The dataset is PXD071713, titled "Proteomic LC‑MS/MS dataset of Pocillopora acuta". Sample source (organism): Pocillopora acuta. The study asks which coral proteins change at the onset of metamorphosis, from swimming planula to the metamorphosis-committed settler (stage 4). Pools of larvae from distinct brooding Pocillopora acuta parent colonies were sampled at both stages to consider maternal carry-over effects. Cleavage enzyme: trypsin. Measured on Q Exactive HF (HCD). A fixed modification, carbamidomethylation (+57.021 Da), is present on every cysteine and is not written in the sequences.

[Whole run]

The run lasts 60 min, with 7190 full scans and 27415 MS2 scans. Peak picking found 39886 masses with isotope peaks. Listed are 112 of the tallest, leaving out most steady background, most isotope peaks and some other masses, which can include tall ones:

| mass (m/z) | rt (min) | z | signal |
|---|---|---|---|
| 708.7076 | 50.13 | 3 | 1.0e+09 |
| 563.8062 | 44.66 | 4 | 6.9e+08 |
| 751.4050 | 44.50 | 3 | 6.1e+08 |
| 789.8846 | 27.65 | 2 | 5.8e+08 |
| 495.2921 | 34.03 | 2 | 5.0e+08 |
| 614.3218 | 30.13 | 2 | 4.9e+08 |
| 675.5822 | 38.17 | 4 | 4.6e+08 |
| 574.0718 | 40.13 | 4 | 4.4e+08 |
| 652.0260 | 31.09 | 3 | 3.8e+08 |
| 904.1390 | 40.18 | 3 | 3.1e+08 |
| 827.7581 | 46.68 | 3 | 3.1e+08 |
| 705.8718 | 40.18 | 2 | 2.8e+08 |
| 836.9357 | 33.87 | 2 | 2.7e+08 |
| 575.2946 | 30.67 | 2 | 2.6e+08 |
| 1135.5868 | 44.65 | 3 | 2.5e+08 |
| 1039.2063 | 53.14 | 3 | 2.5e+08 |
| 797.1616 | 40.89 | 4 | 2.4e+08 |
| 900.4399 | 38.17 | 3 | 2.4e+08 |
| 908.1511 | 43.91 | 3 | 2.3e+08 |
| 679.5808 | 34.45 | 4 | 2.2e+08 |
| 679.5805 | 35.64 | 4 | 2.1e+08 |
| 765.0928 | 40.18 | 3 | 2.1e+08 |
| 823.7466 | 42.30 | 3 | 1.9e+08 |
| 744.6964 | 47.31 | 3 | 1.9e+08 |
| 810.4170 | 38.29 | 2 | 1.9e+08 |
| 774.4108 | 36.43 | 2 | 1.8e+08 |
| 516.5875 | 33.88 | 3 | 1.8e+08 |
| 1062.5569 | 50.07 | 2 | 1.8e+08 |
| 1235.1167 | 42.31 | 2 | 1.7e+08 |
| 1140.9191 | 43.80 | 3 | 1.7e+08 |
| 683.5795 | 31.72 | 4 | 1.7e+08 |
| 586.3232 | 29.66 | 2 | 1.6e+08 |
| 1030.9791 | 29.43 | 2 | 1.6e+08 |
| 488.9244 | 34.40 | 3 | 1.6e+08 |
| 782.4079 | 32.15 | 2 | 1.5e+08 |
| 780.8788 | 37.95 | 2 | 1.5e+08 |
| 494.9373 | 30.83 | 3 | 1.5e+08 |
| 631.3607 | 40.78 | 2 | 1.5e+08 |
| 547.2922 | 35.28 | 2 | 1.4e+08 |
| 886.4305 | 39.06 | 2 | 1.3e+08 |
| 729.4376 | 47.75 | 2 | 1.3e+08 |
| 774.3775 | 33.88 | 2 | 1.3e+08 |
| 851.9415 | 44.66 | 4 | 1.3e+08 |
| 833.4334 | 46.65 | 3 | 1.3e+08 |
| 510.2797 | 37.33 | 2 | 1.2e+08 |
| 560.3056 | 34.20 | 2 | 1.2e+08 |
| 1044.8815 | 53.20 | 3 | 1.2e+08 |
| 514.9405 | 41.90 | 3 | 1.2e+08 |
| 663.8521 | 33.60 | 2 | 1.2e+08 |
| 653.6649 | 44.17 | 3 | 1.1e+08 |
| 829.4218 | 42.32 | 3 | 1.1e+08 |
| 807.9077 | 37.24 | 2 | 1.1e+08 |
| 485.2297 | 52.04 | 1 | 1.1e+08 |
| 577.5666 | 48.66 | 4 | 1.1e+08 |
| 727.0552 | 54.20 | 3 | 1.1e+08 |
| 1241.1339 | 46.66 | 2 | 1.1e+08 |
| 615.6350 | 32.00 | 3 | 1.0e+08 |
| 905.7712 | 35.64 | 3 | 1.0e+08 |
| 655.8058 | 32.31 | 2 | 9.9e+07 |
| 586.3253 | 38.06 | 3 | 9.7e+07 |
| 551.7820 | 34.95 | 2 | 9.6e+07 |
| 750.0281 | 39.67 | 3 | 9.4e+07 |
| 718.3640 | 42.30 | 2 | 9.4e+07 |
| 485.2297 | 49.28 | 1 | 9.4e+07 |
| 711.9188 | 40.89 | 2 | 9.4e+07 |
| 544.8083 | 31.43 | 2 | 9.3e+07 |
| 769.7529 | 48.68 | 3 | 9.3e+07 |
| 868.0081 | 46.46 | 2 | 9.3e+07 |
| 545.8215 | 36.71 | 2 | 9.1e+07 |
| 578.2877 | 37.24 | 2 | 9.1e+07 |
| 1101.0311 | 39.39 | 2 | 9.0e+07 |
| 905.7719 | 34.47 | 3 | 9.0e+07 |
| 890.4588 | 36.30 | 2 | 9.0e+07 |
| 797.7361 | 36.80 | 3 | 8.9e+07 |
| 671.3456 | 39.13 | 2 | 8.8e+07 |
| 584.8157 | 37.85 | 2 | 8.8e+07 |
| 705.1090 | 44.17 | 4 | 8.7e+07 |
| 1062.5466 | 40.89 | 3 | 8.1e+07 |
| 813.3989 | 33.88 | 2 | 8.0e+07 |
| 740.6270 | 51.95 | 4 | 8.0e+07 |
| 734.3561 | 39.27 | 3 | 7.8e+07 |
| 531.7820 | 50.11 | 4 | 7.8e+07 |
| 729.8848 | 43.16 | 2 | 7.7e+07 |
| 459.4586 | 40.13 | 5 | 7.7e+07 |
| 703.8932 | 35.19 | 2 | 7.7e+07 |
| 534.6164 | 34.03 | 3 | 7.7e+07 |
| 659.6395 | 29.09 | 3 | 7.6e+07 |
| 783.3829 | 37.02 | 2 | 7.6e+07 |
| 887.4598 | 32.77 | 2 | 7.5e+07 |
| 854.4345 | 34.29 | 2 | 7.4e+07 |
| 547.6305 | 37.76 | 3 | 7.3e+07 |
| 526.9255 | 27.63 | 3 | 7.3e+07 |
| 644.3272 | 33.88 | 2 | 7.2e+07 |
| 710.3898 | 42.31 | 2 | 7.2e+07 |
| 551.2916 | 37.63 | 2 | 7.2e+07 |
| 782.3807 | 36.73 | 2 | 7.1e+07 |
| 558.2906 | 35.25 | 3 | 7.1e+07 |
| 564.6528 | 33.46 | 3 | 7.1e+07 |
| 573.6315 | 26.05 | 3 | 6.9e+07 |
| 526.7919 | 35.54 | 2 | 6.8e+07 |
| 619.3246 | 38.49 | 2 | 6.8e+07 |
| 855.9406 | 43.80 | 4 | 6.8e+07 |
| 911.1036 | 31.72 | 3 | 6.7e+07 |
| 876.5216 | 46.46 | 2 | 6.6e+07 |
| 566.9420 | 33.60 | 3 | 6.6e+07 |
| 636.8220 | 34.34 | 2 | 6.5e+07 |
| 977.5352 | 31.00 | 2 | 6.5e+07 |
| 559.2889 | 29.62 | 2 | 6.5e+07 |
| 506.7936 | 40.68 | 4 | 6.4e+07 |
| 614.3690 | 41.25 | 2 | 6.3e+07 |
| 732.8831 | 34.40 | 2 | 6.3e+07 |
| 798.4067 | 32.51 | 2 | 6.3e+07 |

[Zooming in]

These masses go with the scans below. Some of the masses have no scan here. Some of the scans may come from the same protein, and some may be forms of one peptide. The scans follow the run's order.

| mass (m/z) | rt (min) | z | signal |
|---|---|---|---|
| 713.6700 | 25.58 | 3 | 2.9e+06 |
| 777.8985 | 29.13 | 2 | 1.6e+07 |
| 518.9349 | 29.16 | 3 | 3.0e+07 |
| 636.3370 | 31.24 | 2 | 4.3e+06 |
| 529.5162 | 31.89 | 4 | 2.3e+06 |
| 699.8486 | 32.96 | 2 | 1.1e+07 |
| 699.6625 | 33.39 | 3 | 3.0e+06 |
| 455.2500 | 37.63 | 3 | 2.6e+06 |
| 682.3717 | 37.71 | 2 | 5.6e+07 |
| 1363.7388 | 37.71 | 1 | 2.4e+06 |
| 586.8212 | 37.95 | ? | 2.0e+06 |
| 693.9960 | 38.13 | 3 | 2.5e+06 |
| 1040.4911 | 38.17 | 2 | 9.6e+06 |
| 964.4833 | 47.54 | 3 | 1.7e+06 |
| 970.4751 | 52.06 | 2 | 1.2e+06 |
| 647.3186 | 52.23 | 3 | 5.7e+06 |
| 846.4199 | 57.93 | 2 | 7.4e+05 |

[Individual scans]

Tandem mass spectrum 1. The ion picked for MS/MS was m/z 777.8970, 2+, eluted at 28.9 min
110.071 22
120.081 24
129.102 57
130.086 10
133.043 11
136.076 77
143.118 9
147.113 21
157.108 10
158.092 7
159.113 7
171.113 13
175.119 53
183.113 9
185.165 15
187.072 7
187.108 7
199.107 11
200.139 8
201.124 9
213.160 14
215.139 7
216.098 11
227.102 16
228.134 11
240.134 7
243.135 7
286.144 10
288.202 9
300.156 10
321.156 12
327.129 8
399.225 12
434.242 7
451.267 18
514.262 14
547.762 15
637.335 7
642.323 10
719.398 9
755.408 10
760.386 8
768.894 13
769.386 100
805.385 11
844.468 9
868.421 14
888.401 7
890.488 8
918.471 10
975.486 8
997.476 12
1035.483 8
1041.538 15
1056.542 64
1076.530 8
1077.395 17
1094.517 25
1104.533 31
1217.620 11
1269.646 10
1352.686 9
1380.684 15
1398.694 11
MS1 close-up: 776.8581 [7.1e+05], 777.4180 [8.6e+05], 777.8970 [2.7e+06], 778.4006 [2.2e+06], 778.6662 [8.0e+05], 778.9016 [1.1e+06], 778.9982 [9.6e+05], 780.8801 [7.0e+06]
ID: REVEQYIGELYR (confidence 0.99)
Source protein: Glycoside hydrolase family 31 N-terminal domain-containing protein (pdam_00018630, A0A3M6UJQ1, Pocillopora damicornis)
Marked peaks: 136.08 immonium Y, 143.12 internal IG-CO, 157.11 y1-H2O, 158.09 y1-NH3, 171.11 internal IG, 175.12 y1, 187.07 internal GE, 215.14 internal EL-CO, 243.14 internal EL, 300.16 internal IGE, 321.16 y2-NH3, 434.24 y3-NH3, 451.27 y3, 514.26 b4, 637.34 y5, 642.32 b5, 768.89 precursor-H2O++, 769.39 precursor-NH3++, 805.39 b6, 918.47 b7, 975.49 b8, 1041.54 y8, 1104.53 b9, 1217.62 b10, 1269.65 y10, 1352.69 a11, 1380.68 b11, 1398.69 y11

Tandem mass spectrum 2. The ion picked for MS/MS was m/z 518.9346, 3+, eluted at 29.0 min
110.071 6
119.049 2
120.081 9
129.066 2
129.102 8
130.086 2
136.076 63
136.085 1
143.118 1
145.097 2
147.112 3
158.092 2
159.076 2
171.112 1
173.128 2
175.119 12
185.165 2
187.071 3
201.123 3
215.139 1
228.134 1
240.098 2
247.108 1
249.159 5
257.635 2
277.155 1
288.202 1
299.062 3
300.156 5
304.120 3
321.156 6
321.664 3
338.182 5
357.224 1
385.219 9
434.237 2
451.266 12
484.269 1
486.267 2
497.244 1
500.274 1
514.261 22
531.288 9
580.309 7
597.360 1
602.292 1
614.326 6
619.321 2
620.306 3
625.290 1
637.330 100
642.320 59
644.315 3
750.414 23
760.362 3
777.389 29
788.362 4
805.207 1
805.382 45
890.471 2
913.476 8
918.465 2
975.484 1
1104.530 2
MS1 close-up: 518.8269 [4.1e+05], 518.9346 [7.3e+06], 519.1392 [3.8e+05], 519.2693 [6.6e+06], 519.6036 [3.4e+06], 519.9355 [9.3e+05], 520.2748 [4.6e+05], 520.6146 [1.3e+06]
Same neutral mass as scan 1, at another charge and at about the same time. The peaks in common include scan 1's b5, b6, b7, b8, b9, y1, y3 and y5.
ID: REVEQYIGELYR (confidence 0.99)
Source protein: Glycoside hydrolase family 31 N-terminal domain-containing protein (pdam_00018630, A0A3M6UJQ1, Pocillopora damicornis)
Marked peaks: 136.08 immonium Y, 143.12 internal IG-CO, 158.09 y1-NH3, 159.08 internal GE-CO, 171.11 internal IG, 175.12 y1, 187.07 internal GE, 249.16 internal YI-CO, 257.64 b4++, 277.16 internal YI, 300.16 internal IGE, 321.16 y2-NH3, 321.66 b5++, 338.18 y2, 357.22 a3, 385.22 b3, 434.24 y3-NH3, 451.27 y3, 486.27 a4, 514.26 b4, 580.31 y4, 614.33 a5, 619.32 y5-H2O, 620.31 y5-NH3, 625.29 b5-NH3, 637.33 y5, 642.32 b5, 750.41 y6, 777.39 a6, 788.36 b6-NH3, 805.38 b6, 890.47 a7, 913.48 y7, 918.47 b7, 975.48 b8, 1104.53 b9

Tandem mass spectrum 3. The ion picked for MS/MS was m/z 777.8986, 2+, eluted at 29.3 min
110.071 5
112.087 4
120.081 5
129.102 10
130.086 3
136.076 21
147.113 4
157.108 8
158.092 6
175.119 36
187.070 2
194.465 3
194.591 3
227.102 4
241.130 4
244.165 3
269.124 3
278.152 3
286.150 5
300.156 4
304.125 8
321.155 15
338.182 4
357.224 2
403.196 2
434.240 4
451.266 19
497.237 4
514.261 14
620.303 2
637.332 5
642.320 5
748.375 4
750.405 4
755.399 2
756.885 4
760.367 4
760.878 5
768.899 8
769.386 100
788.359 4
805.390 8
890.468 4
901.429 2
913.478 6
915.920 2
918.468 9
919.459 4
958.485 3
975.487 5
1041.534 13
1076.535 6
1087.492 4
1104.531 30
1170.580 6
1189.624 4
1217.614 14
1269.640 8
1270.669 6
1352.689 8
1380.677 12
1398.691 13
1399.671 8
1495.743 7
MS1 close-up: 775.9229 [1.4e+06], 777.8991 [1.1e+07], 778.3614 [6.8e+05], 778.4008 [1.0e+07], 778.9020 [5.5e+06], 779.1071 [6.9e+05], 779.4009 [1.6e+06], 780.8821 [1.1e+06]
Same neutral mass as scan 2, at another charge and at about the same time. The peaks in common include that scan's b7, b8, b9, y1, y2, y3, y5 and y7.
ID: REVEQYIGELYR (confidence 0.99)
Source protein: Glycoside hydrolase family 31 N-terminal domain-containing protein (pdam_00018630, A0A3M6UJQ1, Pocillopora damicornis)
Marked peaks: 112.09 immonium R-NH3, 136.08 immonium Y, 157.11 y1-H2O, 158.09 y1-NH3, 175.12 y1, 187.07 internal GE, 269.12 b2-NH3, 286.15 b2, 300.16 internal IGE, 321.16 y2-NH3, 338.18 y2, 357.22 a3, 403.20 b6++, 434.24 y3-NH3, 451.27 y3, 497.24 b4-NH3, 514.26 b4, 620.30 y5-NH3, 637.33 y5, 642.32 b5, 768.90 precursor-H2O++, 769.39 precursor-NH3++, 788.36 b6-NH3, 805.39 b6, 890.47 a7, 913.48 y7, 918.47 b7, 975.49 b8, 1041.53 y8, 1076.54 a9, 1104.53 b9, 1170.58 y9, 1189.62 a10, 1217.61 b10, 1269.64 y10, 1352.69 a11, 1380.68 b11, 1398.69 y11

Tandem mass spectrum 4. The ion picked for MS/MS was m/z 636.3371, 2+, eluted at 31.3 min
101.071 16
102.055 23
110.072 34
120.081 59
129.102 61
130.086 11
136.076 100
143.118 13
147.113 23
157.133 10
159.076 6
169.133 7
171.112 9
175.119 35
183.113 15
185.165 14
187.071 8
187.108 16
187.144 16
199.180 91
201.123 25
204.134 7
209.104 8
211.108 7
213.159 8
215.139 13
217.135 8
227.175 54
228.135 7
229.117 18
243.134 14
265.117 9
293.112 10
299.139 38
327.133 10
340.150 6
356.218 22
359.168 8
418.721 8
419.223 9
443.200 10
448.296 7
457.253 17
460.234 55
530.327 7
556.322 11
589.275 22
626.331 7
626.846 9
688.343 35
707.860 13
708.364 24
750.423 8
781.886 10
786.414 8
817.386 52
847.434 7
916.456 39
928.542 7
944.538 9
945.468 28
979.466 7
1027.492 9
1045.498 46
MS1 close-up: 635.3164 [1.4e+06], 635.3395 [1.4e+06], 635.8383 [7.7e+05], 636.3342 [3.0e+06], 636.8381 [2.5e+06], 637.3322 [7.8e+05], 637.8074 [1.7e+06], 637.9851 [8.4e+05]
ID: LLEVEVEPGMR (confidence 0.99)
Source protein: J domain-containing protein (pdam_00009251, A0A3M6UA28, Pocillopora damicornis)
Marked peaks: 102.06 immonium E, 175.12 y1, 199.18 a2, 227.18 b2, 356.22 b3, 460.23 y4, 589.28 y5, 688.34 y6, 817.39 y7, 916.46 y8, 1027.49 y9-H2O, 1045.50 y9

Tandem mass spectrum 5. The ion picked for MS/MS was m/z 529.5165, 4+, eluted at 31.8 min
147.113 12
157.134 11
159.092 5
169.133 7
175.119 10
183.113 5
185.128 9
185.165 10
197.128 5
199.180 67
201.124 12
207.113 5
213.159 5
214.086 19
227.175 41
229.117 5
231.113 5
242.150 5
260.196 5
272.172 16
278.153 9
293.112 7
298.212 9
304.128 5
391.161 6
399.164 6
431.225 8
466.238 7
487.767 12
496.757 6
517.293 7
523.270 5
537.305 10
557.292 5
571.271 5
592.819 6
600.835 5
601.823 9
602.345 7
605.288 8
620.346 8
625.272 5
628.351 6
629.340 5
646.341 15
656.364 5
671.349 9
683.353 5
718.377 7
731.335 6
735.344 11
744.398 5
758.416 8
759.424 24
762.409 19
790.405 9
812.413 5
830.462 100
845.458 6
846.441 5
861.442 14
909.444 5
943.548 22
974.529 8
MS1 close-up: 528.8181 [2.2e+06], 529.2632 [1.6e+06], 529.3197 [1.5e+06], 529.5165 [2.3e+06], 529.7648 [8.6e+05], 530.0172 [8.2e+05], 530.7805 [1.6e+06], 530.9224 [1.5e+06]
ID: FQDLSSAYEVLADDEKRK with an M+1 precursor (confidence 0.90)
Source protein: J domain-containing protein (pdam_00009251, A0A3M6UA28, Pocillopora damicornis)
Marked peaks: 147.11 y1, 391.16 b3, 431.23 y7++, 487.77 y8++, 537.31 y9++, 592.82 y10-H2O++, 601.82 y10++, 683.35 y11++, 731.34 b7-H2O, 790.41 y6, 861.44 y7, 974.53 y8

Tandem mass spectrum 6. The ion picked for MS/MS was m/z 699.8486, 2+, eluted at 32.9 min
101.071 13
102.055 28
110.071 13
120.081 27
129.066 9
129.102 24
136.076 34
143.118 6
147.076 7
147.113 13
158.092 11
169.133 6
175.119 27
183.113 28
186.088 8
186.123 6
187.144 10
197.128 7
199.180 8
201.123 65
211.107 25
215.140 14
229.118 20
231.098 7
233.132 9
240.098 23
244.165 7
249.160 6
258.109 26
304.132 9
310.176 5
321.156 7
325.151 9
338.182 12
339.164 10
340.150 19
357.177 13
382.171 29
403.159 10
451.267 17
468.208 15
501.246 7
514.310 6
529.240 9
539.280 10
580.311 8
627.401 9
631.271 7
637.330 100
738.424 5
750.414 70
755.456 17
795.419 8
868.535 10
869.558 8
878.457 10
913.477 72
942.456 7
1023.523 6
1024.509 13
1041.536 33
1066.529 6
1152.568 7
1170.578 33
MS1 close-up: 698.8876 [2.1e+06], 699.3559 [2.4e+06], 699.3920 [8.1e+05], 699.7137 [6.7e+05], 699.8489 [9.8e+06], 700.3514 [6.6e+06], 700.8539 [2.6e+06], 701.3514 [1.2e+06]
Against scan 1, this peptide measures about 156.10 Da lighter. Recurring here: scan 1's y1, y3, y5 and y8.
ID: EVEQYIGELYR (confidence 0.99)
Source protein: Glycoside hydrolase family 31 N-terminal domain-containing protein (pdam_00018630, A0A3M6UJQ1, Pocillopora damicornis)
Marked peaks: 101.07 immonium Q, 102.06 a1, 136.08 immonium Y, 158.09 y1-NH3, 175.12 y1, 201.12 a2, 211.11 b2-H2O, 229.12 b2, 240.10 internal EQ-H2O, 258.11 internal EQ, 321.16 y2-NH3, 338.18 y2, 339.16 internal VEQ-H2O, 340.15 b3-H2O, 357.18 internal VEQ, 451.27 y3, 468.21 b4-H2O, 580.31 y4, 631.27 b5-H2O, 637.33 y5, 750.41 y6, 913.48 y7, 1023.52 y8-H2O, 1024.51 y8-NH3, 1041.54 y8, 1152.57 y9-H2O, 1170.58 y9

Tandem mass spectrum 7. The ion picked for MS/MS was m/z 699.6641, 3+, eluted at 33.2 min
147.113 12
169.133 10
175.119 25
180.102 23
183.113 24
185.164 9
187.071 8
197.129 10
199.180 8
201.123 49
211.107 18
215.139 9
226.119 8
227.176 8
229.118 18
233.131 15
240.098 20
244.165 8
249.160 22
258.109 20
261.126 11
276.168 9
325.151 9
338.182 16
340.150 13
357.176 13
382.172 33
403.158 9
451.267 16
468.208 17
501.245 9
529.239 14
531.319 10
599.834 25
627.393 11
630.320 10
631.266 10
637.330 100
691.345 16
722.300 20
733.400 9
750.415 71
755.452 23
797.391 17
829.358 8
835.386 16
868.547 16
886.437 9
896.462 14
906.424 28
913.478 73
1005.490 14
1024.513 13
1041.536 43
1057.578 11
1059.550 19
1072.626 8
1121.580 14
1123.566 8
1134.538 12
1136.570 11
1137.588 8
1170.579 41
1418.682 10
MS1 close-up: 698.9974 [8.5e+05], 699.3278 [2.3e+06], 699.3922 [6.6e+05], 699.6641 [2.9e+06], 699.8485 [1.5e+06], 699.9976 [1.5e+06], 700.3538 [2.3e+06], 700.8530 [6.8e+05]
ID: ETYYYLGM(+15.99)PGTICPTSVK with an M+1 precursor (confidence 0.45); alternatively anything else (confidence 0.55)
Source protein: Glycoside hydrolase family 31 N-terminal domain-containing protein (pdam_00018630, A0A3M6UJQ1, Pocillopora damicornis), if the peptide is right
Marked peaks: 147.11 y1, 531.32 y5, 691.35 y6, 1041.54 y10-H2O, 1059.55 y10

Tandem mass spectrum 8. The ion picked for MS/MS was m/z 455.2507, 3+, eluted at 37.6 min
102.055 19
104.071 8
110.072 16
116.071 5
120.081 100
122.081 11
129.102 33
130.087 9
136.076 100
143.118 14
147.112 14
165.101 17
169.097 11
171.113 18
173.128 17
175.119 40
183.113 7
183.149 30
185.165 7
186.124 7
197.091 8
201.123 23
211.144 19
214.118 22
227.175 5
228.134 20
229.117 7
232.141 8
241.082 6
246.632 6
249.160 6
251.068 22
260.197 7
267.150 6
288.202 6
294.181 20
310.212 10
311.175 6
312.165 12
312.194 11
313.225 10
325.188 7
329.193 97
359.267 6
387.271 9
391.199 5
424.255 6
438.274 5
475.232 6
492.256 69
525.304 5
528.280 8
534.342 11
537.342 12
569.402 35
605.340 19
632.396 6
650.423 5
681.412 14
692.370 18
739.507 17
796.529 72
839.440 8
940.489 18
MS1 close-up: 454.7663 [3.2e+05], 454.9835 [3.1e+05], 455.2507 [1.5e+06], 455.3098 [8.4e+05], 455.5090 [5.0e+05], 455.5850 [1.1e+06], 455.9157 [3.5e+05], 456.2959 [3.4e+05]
ID: VNPITFSIYPGR (confidence 0.99)
Source protein: Glycoside hydrolase family 31 N-terminal domain-containing protein (pdam_00018630, A0A3M6UJQ1, Pocillopora damicornis)
Marked peaks: 120.08 immonium F, 136.08 immonium Y, 165.10 y3++, 173.13 internal SI-CO, 175.12 y1, 183.11 internal SI-H2O, 183.15 internal PI-CO, 186.12 a2, 197.09 b2-NH3, 201.12 internal SI, 211.14 internal PI, 214.12 b2, 232.14 y2, 246.63 y4++, 294.18 internal PIT-H2O, 311.18 b3, 312.17 y3-NH3, 312.19 internal PIT, 325.19 internal NPI, 329.19 y3, 424.26 b4, 475.23 y4-NH3, 492.26 y4, 525.30 b5, 605.34 y5, 692.37 y6, 839.44 y7, 940.49 y8

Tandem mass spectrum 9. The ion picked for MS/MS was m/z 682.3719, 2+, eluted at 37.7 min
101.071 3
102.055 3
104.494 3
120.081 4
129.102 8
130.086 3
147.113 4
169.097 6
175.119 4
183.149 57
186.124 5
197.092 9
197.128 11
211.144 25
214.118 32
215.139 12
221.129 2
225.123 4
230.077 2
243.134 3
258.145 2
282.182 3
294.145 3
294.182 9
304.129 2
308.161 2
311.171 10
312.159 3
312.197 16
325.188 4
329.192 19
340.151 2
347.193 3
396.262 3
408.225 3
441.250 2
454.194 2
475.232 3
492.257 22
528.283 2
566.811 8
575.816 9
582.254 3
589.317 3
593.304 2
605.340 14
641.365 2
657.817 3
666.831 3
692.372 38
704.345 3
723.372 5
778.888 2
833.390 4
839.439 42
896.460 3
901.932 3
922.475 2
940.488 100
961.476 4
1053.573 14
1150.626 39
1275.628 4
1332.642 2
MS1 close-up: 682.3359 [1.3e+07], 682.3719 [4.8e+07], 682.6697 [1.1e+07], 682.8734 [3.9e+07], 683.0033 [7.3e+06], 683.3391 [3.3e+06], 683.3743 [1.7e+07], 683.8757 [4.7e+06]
Same neutral mass as scan 8, in a different charge state and at about the same time. Shared peaks include scan 8's b3, y1, y3, y4, y5, y6, y7 and y8.
ID: VNPITFSIYPGR (confidence 0.99)
Source protein: Glycoside hydrolase family 31 N-terminal domain-containing protein (pdam_00018630, A0A3M6UJQ1, Pocillopora damicornis)
Marked peaks: 120.08 immonium F, 175.12 y1, 183.15 internal PI-CO, 186.12 a2, 197.09 b2-NH3, 197.13 internal IT-H2O, 211.14 internal PI, 214.12 b2, 215.14 internal IT, 294.15 b3-NH3, 311.17 b3, 325.19 internal NPI, 329.19 y3, 475.23 y4-NH3, 492.26 y4, 566.81 y10-H2O++, 575.82 y10++, 605.34 y5, 692.37 y6, 839.44 y7, 922.48 y8-H2O, 940.49 y8, 1053.57 y9, 1150.63 y10
Probably mixed in: ELDNQLEELKEDLEAEK [z=3] - 147.11 y1, 243.13 b2, 347.19 y3, 589.32 y5, 704.35 y6, 833.39 y7, 961.48 y8

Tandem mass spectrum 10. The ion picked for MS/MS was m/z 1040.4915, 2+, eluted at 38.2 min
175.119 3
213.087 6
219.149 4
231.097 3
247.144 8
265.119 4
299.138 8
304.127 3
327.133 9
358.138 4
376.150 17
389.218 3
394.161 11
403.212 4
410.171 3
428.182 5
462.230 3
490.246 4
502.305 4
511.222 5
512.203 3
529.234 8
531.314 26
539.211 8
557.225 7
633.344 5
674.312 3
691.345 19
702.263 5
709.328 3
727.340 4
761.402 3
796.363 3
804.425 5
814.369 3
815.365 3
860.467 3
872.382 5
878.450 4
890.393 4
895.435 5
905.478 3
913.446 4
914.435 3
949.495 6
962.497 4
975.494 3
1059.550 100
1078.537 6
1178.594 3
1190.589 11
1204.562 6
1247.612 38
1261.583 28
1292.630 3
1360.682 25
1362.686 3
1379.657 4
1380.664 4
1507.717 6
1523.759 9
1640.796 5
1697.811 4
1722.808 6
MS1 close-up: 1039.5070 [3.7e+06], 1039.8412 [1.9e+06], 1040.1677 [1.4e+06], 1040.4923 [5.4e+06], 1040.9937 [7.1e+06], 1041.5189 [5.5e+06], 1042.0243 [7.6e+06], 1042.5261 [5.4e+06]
ID: ETYYYLGMPGTICPTSVK (confidence 0.99)
Source protein: Glycoside hydrolase family 31 N-terminal domain-containing protein (pdam_00018630, A0A3M6UJQ1, Pocillopora damicornis)
Marked peaks: 213.09 b2-H2O, 231.10 b2, 265.12 internal TY, 299.14 internal YY-CO, 327.13 internal YY, 376.15 b3-H2O, 394.16 b3, 410.17 internal TYY-H2O, 428.18 internal TYY, 531.31 y5, 539.21 b4-H2O, 557.23 b4, 674.31 y6-NH3, 691.35 y6, 804.43 y7, 815.37 b6-H2O, 872.38 b7-H2O, 890.39 b7, 905.48 y8, 962.50 y9, 1059.55 y10, 1190.59 y11, 1247.61 y12, 1523.76 y14

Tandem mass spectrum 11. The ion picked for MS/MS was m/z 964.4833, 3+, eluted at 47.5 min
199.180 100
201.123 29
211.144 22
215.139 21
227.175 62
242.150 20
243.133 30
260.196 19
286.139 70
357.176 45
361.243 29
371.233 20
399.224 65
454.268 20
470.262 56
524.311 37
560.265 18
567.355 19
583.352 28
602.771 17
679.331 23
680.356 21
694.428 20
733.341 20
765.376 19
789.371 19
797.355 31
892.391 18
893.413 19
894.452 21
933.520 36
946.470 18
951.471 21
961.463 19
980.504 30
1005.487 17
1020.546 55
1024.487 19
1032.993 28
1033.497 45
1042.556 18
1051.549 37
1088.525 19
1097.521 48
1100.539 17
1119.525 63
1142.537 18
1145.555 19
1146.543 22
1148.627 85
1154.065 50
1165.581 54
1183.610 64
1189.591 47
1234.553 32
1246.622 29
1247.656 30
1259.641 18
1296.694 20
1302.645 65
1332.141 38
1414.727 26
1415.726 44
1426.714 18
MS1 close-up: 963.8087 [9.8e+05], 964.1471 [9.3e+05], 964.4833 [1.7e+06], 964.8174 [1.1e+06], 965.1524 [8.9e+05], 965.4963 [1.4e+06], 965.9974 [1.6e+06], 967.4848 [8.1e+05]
ID: LLGDLAIEYEEDILHNAGNDAVYTLK with an M+2 precursor (confidence 0.90)
Marked peaks: 199.18 a2, 215.14 internal TL, 227.18 b2, 243.13 internal IE, 260.20 y2, 286.14 internal LGD, 357.18 internal GDLA, 361.24 y3, 371.23 a4, 399.22 b4, 524.31 y4, 583.35 b6, 946.47 b17-H2O++, 951.47 y17++, 980.50 y9, 1024.49 y18-NH3++, 1032.99 y18++, 1033.50 y18++ iso1, 1051.55 y10, 1088.53 y19-H2O++, 1097.52 y19++, 1145.56 y20-NH3++, 1154.07 y20++, 1165.58 y11, 1189.59 y21++, 1246.62 b11, 1302.65 y12, 1332.14 y24++, 1415.73 y13

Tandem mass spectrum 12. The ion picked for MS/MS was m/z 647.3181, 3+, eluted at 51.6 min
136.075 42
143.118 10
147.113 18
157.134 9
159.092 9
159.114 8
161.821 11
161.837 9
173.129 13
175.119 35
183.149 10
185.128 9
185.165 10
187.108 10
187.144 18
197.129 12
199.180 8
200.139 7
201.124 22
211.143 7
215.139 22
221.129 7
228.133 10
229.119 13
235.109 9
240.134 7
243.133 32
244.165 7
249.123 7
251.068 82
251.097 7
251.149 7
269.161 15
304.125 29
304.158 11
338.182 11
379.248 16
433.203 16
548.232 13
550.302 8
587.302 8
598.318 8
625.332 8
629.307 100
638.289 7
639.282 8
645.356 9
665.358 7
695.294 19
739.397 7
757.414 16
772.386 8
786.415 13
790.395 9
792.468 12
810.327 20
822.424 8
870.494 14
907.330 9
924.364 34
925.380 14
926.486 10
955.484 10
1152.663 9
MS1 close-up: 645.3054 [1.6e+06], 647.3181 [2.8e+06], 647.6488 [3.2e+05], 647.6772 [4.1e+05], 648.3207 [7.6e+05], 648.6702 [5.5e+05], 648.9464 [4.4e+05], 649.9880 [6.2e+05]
ID: FTLEIEGLINDFDEER (confidence 0.90)
Source protein: SH3 domain-containing protein (pdam_00011454, A0A3M6URV7, Pocillopora damicornis)
Marked peaks: 175.12 y1, 221.13 a2, 249.12 b2, 304.16 y2, 433.20 y3, 548.23 y4, 695.29 y5, 772.39 b7-H2O, 790.40 b7, 810.33 y6, 907.33 y7-NH3, 924.36 y7

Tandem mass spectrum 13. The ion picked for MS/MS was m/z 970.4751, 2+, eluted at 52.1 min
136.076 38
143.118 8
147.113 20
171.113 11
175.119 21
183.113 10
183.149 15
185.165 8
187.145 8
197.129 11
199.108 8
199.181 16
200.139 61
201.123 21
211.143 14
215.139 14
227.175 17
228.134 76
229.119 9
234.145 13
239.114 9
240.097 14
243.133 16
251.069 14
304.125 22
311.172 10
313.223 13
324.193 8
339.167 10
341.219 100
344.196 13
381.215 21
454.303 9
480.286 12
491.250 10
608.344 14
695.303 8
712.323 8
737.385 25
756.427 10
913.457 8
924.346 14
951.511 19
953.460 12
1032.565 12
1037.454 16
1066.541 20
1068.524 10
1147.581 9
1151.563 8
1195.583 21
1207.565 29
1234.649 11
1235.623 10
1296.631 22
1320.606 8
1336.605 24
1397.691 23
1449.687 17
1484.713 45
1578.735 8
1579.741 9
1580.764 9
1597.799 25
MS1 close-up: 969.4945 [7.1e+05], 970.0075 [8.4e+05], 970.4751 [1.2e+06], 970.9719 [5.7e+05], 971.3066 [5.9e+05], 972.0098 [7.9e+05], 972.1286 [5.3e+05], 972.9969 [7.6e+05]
ID: FTLEIEGLINDFDEER (confidence 0.90)
Source protein: SH3 domain-containing protein (pdam_00011454, A0A3M6URV7, Pocillopora damicornis)
Marked peaks: 175.12 y1, 344.20 b3-H2O, 491.25 b4, 695.30 y5, 1037.45 y8, 1207.57 y10, 1336.61 y11, 1449.69 y12, 1578.74 y13, 1579.74 y13 iso1
Probably mixed in: NLLLSTTEDTIEQVFSK [z=2] - 147.11 y1, 228.13 b2, 234.15 y2, 341.22 b3, 381.22 y3, 454.30 b4, 480.29 y4, 608.34 y5, 737.39 y6, 951.51 y8, 1066.54 y9, 1195.58 y10, 1296.63 y11, 1397.69 y12, 1484.71 y13, 1597.80 y14

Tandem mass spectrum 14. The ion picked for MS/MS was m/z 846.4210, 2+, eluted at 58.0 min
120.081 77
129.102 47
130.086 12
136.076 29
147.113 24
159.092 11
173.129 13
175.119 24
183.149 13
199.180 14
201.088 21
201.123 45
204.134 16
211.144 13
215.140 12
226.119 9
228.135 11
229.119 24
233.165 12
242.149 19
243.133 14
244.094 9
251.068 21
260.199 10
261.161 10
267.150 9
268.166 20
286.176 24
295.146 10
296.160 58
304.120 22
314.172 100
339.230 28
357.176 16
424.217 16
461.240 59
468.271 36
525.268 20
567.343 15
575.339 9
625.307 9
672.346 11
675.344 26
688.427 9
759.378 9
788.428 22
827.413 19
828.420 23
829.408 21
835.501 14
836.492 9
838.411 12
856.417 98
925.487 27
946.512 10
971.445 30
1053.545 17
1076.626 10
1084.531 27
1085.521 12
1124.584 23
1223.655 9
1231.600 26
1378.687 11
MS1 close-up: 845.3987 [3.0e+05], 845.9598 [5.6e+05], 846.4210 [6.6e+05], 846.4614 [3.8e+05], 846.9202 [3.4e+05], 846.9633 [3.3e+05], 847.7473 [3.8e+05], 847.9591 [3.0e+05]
ID: (+42.01)-ASLFFIDPSFTGYGK (confidence 0.99)
Source protein: Uricase (PMEA_00022184, A0AAU9VT91, Pocillopora meandrina)
Marked peaks: 120.08 immonium F, 129.10 y1-H2O, 130.09 y1-NH3, 136.08 immonium Y, 147.11 y1, 173.13 internal SL-CO, 201.09 b2, 201.12 internal SL, 204.13 y2, 229.12 internal ID, 233.17 internal LF-CO, 261.16 internal LF, 267.15 internal FF-CO, 286.18 a3, 295.15 internal FF, 296.16 b3-H2O, 314.17 b3, 424.22 y4, 461.24 b4, 525.27 y5, 672.35 y6, 759.38 y7, 838.41 y8-H2O, 856.42 y8, 971.45 y9, 1084.53 y10, 1231.60 y11, 1378.69 y12

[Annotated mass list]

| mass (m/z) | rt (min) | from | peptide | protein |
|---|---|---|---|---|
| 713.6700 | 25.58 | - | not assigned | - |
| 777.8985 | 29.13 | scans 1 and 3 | REVEQYIGELYR | Glycoside hydrolase family 31 N-terminal domain-containing protein (A0A3M6UJQ1) |
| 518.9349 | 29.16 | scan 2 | REVEQYIGELYR | Glycoside hydrolase family 31 N-terminal domain-containing protein (A0A3M6UJQ1) |
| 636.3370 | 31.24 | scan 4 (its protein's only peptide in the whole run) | LLEVEVEPGMR | J domain-containing protein (A0A3M6UA28) (rests on one peptide) |
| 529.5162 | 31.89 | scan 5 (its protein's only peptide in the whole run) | FQDLSSAYEVLADDEKRK with an M+1 precursor | J domain-containing protein (A0A3M6UA28) (rests on one peptide) |
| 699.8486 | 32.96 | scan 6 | EVEQYIGELYR | Glycoside hydrolase family 31 N-terminal domain-containing protein (A0A3M6UJQ1) |
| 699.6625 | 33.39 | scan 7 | ETYYYLGM(+15.99)PGTICPTSVK with an M+1 precursor (only a guess) | Glycoside hydrolase family 31 N-terminal domain-containing protein (A0A3M6UJQ1), if the peptide is right |
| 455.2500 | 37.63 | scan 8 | VNPITFSIYPGR | Glycoside hydrolase family 31 N-terminal domain-containing protein (A0A3M6UJQ1) |
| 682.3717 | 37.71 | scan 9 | VNPITFSIYPGR | Glycoside hydrolase family 31 N-terminal domain-containing protein (A0A3M6UJQ1) |
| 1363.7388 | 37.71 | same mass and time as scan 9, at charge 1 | VNPITFSIYPGR | Glycoside hydrolase family 31 N-terminal domain-containing protein (A0A3M6UJQ1) |
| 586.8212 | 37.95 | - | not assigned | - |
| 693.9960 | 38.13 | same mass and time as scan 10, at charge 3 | ETYYYLGMPGTICPTSVK | Glycoside hydrolase family 31 N-terminal domain-containing protein (A0A3M6UJQ1) |
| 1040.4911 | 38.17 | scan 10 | ETYYYLGMPGTICPTSVK | Glycoside hydrolase family 31 N-terminal domain-containing protein (A0A3M6UJQ1) |
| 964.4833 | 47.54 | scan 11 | LLGDLAIEYEEDILHNAGNDAVYTLK with an M+2 precursor | - |
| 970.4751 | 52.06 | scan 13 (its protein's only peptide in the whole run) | FTLEIEGLINDFDEER | SH3 domain-containing protein (A0A3M6URV7) (rests on one peptide) |
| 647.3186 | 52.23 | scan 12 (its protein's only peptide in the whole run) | FTLEIEGLINDFDEER | SH3 domain-containing protein (A0A3M6URV7) (rests on one peptide) |
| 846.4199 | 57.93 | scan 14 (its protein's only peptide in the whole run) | (+42.01)-ASLFFIDPSFTGYGK | Uricase (A0AAU9VT91) (rests on one peptide) |

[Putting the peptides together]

- Scans 1, 2, 3, 6, 8, 9 and 10: 4 peptides of Glycoside hydrolase family 31 N-terminal domain-containing protein (pdam_00018630, A0A3M6UJQ1, Pocillopora damicornis). These scans cover residues 1082-1093, 1097-1108 and 1160-1177 of its 1213 residues. Scan 7 may belong here too.
- Scans 4 and 5: 2 peptides of J domain-containing protein (pdam_00009251, A0A3M6UA28, Pocillopora damicornis). These scans cover residues 93-110 and 235-245 of its 383 residues.